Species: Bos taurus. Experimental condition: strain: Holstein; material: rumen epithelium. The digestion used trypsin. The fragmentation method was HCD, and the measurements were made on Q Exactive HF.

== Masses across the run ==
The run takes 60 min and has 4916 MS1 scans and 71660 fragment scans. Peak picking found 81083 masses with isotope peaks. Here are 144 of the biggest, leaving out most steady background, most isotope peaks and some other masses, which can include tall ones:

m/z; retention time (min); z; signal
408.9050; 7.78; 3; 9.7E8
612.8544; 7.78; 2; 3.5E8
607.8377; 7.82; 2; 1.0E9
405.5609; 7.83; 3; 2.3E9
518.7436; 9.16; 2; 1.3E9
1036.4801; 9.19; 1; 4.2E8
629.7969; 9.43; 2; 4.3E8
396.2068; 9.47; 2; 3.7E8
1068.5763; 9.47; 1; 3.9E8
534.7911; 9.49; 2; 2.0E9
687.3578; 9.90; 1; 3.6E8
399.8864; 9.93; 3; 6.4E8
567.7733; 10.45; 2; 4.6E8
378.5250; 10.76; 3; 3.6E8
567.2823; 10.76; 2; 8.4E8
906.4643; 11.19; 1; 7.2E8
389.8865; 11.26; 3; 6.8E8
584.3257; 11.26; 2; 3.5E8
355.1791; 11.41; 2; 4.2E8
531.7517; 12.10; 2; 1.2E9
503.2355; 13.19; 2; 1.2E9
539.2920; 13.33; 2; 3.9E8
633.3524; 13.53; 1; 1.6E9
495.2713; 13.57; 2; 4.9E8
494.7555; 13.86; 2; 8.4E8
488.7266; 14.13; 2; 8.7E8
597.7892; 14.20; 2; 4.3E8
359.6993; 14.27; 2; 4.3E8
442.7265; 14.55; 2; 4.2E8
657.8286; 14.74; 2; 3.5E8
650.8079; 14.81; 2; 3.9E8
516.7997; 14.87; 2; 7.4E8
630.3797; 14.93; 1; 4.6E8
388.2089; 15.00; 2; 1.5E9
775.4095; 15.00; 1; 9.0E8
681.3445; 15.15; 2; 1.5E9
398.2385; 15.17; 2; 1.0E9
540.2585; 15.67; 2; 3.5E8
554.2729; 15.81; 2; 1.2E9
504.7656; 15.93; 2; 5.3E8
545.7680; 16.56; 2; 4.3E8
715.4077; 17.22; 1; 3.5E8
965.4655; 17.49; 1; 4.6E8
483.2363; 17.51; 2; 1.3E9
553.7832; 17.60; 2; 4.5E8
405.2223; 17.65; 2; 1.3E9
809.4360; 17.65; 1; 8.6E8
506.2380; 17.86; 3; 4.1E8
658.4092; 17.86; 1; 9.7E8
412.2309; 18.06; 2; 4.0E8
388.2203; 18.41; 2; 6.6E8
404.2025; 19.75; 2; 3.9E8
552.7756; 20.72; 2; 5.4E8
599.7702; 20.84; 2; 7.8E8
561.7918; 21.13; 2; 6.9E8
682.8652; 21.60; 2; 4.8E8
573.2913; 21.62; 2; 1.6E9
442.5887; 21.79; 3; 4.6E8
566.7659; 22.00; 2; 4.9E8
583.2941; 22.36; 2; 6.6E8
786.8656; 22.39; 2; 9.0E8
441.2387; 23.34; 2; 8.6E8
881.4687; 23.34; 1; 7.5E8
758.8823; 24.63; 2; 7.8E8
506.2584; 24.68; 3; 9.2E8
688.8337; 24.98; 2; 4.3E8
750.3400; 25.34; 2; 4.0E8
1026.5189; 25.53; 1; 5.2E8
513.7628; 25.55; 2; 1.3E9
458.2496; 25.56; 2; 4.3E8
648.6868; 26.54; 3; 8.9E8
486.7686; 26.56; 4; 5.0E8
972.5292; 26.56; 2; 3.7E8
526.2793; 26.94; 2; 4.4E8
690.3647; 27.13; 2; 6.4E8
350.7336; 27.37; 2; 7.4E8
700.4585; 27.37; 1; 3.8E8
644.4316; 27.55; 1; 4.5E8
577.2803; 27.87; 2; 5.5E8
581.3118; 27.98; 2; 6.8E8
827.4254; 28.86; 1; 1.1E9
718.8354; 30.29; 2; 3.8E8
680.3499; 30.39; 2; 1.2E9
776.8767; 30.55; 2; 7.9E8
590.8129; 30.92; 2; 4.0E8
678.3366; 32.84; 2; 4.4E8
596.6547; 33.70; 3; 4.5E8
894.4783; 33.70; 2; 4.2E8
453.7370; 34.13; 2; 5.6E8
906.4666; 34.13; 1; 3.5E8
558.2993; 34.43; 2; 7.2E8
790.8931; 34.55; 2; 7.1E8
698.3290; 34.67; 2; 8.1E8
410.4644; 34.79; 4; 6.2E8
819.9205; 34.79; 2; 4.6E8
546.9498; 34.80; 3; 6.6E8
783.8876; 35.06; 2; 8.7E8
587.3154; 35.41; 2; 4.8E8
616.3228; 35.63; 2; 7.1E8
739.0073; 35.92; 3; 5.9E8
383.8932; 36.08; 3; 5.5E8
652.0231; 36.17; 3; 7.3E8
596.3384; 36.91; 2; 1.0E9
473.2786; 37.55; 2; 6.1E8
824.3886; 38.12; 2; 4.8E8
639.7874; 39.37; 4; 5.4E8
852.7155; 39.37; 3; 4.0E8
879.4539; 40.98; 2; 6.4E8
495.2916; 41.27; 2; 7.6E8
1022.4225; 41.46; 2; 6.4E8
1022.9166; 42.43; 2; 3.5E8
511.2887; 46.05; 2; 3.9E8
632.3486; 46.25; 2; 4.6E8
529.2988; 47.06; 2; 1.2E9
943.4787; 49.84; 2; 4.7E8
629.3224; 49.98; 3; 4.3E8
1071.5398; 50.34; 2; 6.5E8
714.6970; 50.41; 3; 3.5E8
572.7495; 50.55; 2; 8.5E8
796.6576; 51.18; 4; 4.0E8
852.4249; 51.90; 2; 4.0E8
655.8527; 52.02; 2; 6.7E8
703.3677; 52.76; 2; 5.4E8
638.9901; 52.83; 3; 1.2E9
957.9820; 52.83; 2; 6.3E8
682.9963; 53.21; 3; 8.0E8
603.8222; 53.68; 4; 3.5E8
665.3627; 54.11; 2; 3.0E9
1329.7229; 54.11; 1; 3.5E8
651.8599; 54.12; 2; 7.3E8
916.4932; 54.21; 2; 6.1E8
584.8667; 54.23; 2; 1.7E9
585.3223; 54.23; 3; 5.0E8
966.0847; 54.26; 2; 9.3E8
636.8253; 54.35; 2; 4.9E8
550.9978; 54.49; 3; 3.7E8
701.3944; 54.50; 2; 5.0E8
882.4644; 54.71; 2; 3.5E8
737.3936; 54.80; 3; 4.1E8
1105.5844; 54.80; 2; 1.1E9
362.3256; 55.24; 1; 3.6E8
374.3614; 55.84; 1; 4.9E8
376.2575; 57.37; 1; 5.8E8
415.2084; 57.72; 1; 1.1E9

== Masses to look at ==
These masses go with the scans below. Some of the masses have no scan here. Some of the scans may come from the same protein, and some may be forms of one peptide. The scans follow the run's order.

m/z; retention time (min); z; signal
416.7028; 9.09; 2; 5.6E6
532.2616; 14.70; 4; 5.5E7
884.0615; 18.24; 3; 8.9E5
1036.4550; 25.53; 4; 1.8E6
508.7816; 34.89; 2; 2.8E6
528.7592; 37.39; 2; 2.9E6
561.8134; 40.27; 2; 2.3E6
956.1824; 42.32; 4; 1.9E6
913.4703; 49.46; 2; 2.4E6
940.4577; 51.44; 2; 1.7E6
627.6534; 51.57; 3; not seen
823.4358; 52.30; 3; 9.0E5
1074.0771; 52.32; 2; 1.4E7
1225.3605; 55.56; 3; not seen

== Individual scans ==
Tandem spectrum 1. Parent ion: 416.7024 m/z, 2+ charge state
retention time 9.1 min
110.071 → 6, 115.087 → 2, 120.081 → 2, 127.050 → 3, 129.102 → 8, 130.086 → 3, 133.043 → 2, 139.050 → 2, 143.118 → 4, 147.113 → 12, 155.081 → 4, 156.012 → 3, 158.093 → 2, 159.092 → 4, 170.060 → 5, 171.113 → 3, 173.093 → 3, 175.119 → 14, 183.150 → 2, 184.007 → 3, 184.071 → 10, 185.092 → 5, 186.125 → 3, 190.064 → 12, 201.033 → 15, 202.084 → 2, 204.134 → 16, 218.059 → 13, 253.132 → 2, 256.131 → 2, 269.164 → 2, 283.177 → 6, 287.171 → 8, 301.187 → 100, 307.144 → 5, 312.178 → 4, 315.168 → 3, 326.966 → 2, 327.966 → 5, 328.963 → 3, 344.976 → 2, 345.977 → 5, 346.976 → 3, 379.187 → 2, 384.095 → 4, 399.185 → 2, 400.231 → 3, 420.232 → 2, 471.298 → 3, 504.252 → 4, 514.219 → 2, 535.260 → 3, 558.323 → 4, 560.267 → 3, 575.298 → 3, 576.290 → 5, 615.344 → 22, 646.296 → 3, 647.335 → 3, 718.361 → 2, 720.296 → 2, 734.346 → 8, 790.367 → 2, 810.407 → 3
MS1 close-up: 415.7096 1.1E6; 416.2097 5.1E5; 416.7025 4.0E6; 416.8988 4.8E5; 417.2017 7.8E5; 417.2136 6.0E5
Proposed peptide: GC(+57.02)GSGIPGK
Conf.: confident, 99%
Protein: Ly6/PLAUR domain-containing protein 3 (LYPD3, F1MHK5)
Peak assignments: 301.187 = y3, 615.344 = y7, 204.134 = y2, 218.059 = b2, 190.064 = a2, 147.113 = y1, 184.071 = internal-GSG-H2O, 129.102 = y1-H2O, 283.177 = y3-H2O, 155.081 = internal-PG, 143.118 = internal-GI-CO, 558.323 = y6, 186.125 = y2-H2O, 130.086 = y1-NH3, 171.113 = internal-GI, 315.168 = internal-GSGI, 133.043 = immonium C(cam), 202.084 = internal-GSG, 379.187 = y8-H2O++

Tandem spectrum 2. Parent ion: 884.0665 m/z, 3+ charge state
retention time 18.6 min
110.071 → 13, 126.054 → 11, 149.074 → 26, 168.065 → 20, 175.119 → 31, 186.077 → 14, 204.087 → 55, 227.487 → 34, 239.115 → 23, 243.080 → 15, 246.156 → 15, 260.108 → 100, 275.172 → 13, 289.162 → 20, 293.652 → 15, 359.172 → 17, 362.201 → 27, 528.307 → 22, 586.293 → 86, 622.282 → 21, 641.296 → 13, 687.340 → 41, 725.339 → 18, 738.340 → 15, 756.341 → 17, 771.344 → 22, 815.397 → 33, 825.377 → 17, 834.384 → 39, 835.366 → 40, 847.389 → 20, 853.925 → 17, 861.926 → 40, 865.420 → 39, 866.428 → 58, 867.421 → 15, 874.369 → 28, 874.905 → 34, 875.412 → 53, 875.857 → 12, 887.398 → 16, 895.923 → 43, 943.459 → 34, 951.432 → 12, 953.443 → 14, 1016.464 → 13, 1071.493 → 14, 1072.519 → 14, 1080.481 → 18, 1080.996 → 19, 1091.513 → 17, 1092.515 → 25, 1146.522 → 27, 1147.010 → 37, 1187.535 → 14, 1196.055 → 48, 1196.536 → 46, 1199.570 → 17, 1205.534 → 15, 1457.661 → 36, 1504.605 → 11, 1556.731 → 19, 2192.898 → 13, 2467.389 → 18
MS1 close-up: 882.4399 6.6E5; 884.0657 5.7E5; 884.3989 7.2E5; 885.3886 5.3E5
Proposed peptide: MQVDQEEPHVEEQQQQTPAENR
Conf.: confident, 99%
Protein: Heat shock 70 kDa protein 4 (HSPA4, E1BBY7)
Peak assignments: 260.108 = b2, 586.293 = y5, 1196.055 = y20++, 895.923 = y15++, 687.340 = y6, 1457.661 = y12, 943.459 = y8, 815.397 = y7, 175.119 = y1, 1146.522 = y19++, 289.162 = y2, 847.389 = y14++, 1556.731 = y13, 1080.481 = y18-NH3++, 359.172 = b3, 1199.570 = y10, 887.398 = y15-NH3++, 243.080 = b2-NH3, 293.652 = y5++, 1187.535 = y20-NH3++, 110.071 = immonium H, 1016.464 = y17-NH3++, 951.432 = y16-H2O++

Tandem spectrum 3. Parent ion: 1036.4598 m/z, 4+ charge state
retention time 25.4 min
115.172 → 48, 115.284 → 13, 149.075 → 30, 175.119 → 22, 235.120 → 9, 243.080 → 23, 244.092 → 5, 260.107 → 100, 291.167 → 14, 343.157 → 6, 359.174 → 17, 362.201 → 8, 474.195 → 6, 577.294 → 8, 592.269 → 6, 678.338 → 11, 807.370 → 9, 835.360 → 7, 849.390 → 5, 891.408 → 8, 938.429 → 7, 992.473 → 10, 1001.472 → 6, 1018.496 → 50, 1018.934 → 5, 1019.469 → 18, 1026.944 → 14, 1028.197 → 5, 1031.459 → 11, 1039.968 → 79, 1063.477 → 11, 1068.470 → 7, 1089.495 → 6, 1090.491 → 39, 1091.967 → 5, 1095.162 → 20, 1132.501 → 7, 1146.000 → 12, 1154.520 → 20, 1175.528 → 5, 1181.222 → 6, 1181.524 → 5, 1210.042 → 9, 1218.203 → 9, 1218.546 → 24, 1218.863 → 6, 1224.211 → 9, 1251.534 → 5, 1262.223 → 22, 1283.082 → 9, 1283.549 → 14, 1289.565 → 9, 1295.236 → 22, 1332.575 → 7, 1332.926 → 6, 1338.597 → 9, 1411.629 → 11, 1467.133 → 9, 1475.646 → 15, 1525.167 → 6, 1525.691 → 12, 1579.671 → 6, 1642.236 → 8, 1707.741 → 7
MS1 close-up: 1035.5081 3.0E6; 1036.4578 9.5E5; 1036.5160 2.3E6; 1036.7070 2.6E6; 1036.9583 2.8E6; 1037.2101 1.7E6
Against scan 2, this peptide measures about 1492.63 Da heavier. The peaks in common include that scan's b2 and b3. Moved by the same mass, divided by the ion's charge: that scan's y5++ to 1039.968 (y19++ here), y15++ to 1642.236 (y29++ here).
Proposed peptide: MQVDQEEPHVEEQQQQTPAENRVESEEMETSQAGSK
Conf.: confident, 99%
Protein: Heat shock 70 kDa protein 4 (HSPA4, E1BBY7)
Peak assignments: 260.107 = b2, 1039.968 = y19++, 1090.491 = y20++, 1218.546 = y22++, 243.080 = b2-NH3, 1262.223 = y33+++, 1295.236 = y34+++, 1095.162 = y29+++, 1154.520 = y21++, 359.174 = b3, 1475.646 = y26++, 291.167 = y3, 1283.549 = y12, 1146.000 = y21-NH3++, 678.338 = y7, 1031.459 = y19-NH3++, 807.370 = y8, 235.120 = internal-PH, 1210.042 = y22-NH3++, 1467.133 = y26-NH3++, 577.294 = y6, 362.201 = y4, 891.408 = y16++, 1642.236 = y29++, 938.429 = y9, 1707.741 = b14, 474.195 = b4, 1579.671 = b13, 592.269 = internal-PHVEE, 1525.167 = y27++, 1332.926 = b35+++, 244.092 = internal-DQ, 1181.524 = b20++, 1175.528 = b10-H2O

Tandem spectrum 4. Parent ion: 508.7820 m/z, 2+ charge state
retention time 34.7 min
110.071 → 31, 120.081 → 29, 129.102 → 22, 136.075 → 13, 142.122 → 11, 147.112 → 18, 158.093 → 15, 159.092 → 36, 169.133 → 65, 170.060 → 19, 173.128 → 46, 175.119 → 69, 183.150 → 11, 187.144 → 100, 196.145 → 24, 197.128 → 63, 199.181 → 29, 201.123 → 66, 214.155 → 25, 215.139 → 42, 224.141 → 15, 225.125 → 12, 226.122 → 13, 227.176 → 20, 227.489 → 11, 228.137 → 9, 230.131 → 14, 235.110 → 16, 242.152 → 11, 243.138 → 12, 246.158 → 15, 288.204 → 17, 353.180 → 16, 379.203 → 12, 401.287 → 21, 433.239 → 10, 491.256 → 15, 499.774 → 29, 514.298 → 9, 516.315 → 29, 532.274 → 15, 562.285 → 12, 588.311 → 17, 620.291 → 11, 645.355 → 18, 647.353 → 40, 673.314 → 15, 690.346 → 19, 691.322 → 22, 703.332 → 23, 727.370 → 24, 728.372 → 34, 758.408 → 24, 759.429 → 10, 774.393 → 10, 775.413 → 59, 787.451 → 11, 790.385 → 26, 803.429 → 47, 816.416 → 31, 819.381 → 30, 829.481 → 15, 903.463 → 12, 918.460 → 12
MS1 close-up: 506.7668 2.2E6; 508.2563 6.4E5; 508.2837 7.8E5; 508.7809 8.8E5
Proposed peptide: QLQMDIIR
Conf.: confident, 99%
Protein: Twinfilin-1 (TWF1, Q56JV6)
Peak assignments: 175.119 = y1, 775.413 = y6, 647.353 = y5, 499.774 = prec-H2O++, 516.315 = y4, 214.155 = a2, 401.287 = y3, 288.204 = y2, 353.180 = b3-NH3, 158.093 = y1-NH3, 224.141 = b2-H2O, 225.125 = b2-NH3, 379.203 = y6-H2O++, 242.152 = b2

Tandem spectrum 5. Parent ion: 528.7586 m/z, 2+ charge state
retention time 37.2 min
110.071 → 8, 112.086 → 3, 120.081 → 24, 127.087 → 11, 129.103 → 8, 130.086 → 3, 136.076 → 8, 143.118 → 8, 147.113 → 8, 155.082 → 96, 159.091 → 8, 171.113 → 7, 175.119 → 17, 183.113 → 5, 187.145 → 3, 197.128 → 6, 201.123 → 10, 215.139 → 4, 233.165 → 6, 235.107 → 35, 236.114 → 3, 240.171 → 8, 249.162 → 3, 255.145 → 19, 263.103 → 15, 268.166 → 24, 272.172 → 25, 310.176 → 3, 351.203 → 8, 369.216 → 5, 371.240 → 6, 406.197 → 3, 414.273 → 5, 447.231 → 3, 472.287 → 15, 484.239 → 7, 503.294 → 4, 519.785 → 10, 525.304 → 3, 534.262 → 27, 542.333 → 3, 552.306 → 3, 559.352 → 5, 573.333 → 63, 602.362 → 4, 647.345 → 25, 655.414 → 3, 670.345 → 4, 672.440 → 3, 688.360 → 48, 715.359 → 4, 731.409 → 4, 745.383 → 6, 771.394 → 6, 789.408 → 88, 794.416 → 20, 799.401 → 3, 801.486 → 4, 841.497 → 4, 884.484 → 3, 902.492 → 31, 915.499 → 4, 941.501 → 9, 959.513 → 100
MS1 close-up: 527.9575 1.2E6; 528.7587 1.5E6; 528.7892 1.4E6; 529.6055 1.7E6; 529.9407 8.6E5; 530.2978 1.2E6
Proposed peptide: DFFLSNASR
Conf.: confident, 99%
Protein: Calpain-1 catalytic subunit (CAPN1, Q27970)
Peak assignments: 235.107 = a2, 534.262 = y5, 647.345 = y6, 120.081 = immonium F, 794.416 = y7, 175.119 = y1, 263.103 = b2, 447.231 = y4, 112.086 = immonium R-NH3

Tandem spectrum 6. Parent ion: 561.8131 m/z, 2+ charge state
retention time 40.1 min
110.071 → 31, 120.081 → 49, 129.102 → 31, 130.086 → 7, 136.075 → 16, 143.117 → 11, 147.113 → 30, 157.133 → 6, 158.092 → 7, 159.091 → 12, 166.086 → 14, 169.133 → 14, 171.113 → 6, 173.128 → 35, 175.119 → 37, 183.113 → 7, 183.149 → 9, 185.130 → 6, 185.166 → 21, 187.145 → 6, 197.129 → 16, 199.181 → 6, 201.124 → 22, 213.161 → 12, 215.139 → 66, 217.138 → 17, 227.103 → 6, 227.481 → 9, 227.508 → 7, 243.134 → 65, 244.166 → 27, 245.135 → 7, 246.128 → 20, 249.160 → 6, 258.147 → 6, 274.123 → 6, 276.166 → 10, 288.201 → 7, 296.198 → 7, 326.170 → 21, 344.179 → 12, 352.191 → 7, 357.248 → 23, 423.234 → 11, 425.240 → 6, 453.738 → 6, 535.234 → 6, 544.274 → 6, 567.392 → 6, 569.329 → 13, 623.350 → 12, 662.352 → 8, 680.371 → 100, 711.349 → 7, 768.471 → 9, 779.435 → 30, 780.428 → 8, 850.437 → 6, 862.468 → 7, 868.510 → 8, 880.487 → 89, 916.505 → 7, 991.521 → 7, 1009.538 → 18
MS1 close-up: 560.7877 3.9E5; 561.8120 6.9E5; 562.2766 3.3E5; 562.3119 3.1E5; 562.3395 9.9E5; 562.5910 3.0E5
Proposed peptide: LETVGSIFTR
Conf.: confident, 99%
Protein: Small ribosomal subunit protein mS23 (MRPS23, A0AAA9SID7)
Peak assignments: 680.371 = y6, 880.487 = y8, 215.139 = a2, 243.134 = b2, 120.081 = immonium F, 175.119 = y1, 173.128 = internal-TV-CO, 779.435 = y7, 201.124 = internal-TV, 326.170 = b3-H2O, 1009.538 = y9, 623.350 = y5, 344.179 = b3, 423.234 = y3, 276.166 = y2, 158.092 = y1-NH3, 991.521 = y9-H2O, 862.468 = y8-H2O, 183.113 = internal-TV-H2O, 425.240 = b4-H2O, 258.147 = internal-TVG

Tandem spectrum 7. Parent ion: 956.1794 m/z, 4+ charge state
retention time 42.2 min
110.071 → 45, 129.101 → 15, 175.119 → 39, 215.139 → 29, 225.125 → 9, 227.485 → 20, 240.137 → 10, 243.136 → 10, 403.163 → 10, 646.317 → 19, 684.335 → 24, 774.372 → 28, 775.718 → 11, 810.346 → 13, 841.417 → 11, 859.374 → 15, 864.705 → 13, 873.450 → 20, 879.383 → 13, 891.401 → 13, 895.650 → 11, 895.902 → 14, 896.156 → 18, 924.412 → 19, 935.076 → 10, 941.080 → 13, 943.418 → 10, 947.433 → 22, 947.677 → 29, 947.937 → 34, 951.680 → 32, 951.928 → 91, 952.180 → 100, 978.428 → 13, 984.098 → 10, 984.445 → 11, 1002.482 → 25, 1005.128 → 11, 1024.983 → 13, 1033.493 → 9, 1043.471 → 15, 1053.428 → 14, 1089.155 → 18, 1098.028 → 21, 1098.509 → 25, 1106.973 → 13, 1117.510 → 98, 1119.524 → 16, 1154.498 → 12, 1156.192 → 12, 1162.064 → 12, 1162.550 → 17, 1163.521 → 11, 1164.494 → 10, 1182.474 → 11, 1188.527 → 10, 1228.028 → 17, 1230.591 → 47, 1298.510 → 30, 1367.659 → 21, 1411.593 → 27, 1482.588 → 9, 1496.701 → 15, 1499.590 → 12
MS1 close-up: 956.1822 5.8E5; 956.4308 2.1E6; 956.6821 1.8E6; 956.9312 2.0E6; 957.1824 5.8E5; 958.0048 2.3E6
Proposed peptide: ELNSNHDGADETSEKEQQEAIEHIDEVQNEIDR
Conf.: confident, 99%
Protein: SET nuclear proto-oncogene (SET, A0AAA9SKE5)
Peak assignments: 952.180 = prec-NH3++++ M+1, 1117.510 = y9, 951.928 = prec-NH3++++, 1230.591 = y10, 110.071 = immonium H, 175.119 = y1, 951.680 = prec-H2O++++, 215.139 = a2, 774.372 = y6, 1002.482 = y8, 684.335 = y11++, 1367.659 = y11, 1098.028 = y18++, 873.450 = y7, 646.317 = y5, 896.156 = y31++++ M+2, 1228.028 = b22++, 1496.701 = y12, 1053.428 = b10, 895.902 = y31++++ M+1, 1106.973 = b20++, 810.346 = b7, 1024.983 = y17-NH3++, 864.705 = b23+++, 1162.064 = y19++, 1154.498 = b21-H2O++, 1499.590 = b14, 895.650 = y31++++, 1182.474 = b11, 1163.521 = b21++, 243.136 = b2, 1482.588 = b14-NH3, 225.125 = b2-H2O, 1033.493 = y17++

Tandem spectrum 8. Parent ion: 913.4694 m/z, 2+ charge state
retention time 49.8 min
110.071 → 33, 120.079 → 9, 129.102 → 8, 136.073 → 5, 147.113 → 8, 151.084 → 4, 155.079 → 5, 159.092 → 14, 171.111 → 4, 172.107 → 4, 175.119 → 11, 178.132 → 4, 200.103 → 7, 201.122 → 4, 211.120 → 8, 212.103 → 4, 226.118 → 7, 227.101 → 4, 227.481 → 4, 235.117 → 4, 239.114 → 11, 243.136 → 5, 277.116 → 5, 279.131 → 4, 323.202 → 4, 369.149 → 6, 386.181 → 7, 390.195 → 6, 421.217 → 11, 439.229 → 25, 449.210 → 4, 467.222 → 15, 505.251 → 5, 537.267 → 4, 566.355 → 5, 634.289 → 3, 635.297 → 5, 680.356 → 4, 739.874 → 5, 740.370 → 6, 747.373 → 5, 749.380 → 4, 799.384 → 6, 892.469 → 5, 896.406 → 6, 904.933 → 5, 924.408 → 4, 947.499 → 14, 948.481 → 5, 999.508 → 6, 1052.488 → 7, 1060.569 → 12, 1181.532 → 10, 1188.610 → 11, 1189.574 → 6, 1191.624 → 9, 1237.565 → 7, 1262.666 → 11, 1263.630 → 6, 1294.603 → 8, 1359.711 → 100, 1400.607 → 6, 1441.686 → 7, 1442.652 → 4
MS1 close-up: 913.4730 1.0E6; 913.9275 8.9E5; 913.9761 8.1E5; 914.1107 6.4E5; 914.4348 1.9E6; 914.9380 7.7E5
Proposed peptide: LDTHPAMITVLEMGAAR
Conf.: confident, 99%
Protein: Heat shock protein 75 kDa, mitochondrial (TRAP1, Q2TBI4)
Peak assignments: 1359.711 = y13, 110.071 = immonium H, 439.229 = a4, 467.222 = b4, 947.499 = y9, 1060.569 = y10, 1262.666 = y12, 175.119 = y1, 239.114 = internal-TH, 1191.624 = y11, 211.120 = internal-TH-CO, 200.103 = internal-GAA, 740.370 = y14-NH3++, 904.933 = prec-NH3++, 505.251 = y5, 739.874 = y14-H2O++, 747.373 = y7, 235.117 = internal-HP, 449.210 = b4-H2O, 201.122 = a2, 680.356 = y13++, 634.289 = y6

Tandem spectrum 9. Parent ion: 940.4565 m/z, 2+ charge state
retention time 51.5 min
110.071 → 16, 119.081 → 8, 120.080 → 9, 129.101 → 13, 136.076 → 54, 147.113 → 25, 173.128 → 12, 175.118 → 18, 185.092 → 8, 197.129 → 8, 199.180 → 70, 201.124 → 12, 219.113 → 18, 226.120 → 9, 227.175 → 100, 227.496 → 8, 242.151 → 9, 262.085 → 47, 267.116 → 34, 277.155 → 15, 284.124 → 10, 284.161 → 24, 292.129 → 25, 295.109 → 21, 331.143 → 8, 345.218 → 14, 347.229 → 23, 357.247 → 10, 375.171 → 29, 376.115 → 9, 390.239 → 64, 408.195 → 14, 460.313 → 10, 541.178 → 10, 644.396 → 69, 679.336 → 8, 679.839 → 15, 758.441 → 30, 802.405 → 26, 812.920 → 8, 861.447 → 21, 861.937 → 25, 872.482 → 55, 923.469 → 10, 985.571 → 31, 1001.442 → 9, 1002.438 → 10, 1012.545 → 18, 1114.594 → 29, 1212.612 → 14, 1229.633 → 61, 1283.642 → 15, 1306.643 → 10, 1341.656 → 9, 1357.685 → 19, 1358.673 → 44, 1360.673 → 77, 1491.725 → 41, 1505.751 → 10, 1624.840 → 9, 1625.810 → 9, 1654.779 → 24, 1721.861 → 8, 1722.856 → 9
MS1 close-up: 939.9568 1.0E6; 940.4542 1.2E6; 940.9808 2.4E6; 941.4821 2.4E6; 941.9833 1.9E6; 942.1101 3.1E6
Proposed peptide: not identified

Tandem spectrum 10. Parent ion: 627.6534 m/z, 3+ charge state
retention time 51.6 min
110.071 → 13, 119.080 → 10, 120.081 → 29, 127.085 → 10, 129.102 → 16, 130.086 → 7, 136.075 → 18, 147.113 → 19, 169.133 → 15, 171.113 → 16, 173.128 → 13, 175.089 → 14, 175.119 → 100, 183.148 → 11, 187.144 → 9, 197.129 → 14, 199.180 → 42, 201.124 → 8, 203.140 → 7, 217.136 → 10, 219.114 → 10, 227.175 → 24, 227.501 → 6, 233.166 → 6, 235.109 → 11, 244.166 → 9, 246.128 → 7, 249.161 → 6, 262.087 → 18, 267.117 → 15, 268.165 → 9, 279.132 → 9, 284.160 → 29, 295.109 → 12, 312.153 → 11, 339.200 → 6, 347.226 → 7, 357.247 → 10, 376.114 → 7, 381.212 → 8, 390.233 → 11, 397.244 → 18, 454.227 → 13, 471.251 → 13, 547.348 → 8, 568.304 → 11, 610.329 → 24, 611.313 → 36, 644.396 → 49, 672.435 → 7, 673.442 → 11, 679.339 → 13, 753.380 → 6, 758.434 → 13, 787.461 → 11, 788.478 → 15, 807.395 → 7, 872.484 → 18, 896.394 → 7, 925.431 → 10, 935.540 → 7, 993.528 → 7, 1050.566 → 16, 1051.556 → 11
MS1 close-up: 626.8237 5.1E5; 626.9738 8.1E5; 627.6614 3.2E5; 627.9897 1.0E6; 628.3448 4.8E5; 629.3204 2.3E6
Proposed peptide: ILYMMDEINNPSLTVK
Conf.: confident, 99%
Protein: Cytochrome c oxidase subunit 2 (MT-CO2, P68530)
Peak assignments: 644.396 = y6, 199.180 = a2, 227.175 = b2, 147.113 = y1, 872.484 = y8, 136.075 = immonium Y, 129.102 = y1-H2O, 758.434 = y7, 390.233 = b3, 547.348 = y5, 130.086 = y1-NH3, 347.226 = y3, 896.394 = b7

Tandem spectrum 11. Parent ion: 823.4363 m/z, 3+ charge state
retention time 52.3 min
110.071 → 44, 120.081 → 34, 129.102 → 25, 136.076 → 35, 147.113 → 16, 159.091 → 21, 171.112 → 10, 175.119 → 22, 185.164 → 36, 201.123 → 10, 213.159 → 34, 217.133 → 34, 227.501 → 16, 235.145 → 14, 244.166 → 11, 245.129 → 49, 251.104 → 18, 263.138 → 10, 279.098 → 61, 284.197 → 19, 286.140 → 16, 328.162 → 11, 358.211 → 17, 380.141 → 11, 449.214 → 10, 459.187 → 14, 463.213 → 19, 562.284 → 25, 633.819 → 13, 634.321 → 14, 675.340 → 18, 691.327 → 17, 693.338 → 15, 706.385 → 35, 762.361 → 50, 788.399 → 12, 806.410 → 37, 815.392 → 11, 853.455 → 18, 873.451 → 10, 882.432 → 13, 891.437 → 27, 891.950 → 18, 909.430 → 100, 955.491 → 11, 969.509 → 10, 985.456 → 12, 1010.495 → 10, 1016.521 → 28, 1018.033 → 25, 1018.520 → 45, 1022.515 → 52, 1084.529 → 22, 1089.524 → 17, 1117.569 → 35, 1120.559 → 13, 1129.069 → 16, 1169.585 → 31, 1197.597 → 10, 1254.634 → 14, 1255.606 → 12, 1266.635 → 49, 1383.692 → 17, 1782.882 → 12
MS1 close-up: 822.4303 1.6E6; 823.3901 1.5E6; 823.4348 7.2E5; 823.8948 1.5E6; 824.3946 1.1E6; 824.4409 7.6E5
Proposed peptide: VLAFGAKPESTLHTYFPSFLSR
Conf.: fairly confident, 90%
Protein: Transmembrane protein 214 (TMEM214, A4FV45)
Peak assignments: 110.071 = immonium H, 185.164 = a2, 136.076 = immonium Y, 706.385 = y6, 1117.569 = y9, 120.081 = immonium F, 213.159 = b2, 1016.521 = y8, 891.437 = y15++, 1084.529 = y19-NH3++, 175.119 = y1, 284.197 = b3, 853.455 = y7, 358.211 = y3-NH3, 1254.634 = y10, 882.432 = y15-H2O++, 955.491 = y16++, 873.451 = b16-NH3++
Probably mixed in: YDTPFIFAEVNSDK, charge 2, m/z 823.39; its peaks: 147.113 = y1, 279.098 = b2, 463.213 = y4, 562.284 = y5, 691.327 = y6, 762.361 = y7, 909.430 = y8, 1022.515 = y9, 1169.585 = y10, 1266.635 = y11

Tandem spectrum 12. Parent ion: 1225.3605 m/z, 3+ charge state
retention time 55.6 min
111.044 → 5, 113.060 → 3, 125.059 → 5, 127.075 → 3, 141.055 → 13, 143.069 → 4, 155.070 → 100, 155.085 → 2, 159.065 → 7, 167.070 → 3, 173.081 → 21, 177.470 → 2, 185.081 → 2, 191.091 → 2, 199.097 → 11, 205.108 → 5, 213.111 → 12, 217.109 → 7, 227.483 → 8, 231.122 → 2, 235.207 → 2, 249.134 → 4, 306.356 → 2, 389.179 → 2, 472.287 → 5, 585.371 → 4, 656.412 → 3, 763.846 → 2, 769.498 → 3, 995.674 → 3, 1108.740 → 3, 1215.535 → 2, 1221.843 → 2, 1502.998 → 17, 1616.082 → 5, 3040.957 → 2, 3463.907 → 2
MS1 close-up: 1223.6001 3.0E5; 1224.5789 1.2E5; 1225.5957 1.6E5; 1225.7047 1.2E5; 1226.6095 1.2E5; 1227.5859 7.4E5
Proposed peptide: LTHTSTMDAQEVETIWTILPAIILILIALPSLR selected as M+1
Conf.: fairly confident, 90%
Protein: Cytochrome c oxidase subunit 2 (MT-CO2, P68530)
Peak assignments: 1502.998 = y14, 472.287 = y4, 1616.082 = y15, 585.371 = y5, 769.498 = y7, 995.674 = y9, 656.412 = y6, 1108.740 = y10, 1215.535 = b11, 763.846 = b14-H2O++, 1221.843 = y11

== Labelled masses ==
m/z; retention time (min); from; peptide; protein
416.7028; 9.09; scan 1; GC(+57.02)GSGIPGK; LYPD3
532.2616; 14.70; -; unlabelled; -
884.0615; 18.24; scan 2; MQVDQEEPHVEEQQQQTPAENR; HSPA4
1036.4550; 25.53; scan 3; MQVDQEEPHVEEQQQQTPAENRVESEEMETSQAGSK; HSPA4
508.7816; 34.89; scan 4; QLQMDIIR; TWF1
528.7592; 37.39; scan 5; DFFLSNASR; CAPN1
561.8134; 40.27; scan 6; LETVGSIFTR; MRPS23
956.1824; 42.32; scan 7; ELNSNHDGADETSEKEQQEAIEHIDEVQNEIDR; SET
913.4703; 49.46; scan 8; LDTHPAMITVLEMGAAR; TRAP1
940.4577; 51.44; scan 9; unlabelled; -
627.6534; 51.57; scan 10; ILYMMDEINNPSLTVK; MT-CO2
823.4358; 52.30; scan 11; VLAFGAKPESTLHTYFPSFLSR; TMEM214
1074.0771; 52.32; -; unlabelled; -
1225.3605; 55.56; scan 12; LTHTSTMDAQEVETIWTILPAIILILIALPSLR selected as M+1; MT-CO2

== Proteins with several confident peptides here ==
- Scans 2 and 3: 2 peptides of Heat shock 70 kDa protein 4 (HSPA4, E1BBY7). These scans cover residues 522-557 of its 840 residues.
- Scans 10 and 12: 2 peptides of Cytochrome c oxidase subunit 2 (MT-CO2, P68530). These scans cover residues 50-98 of its 227 residues.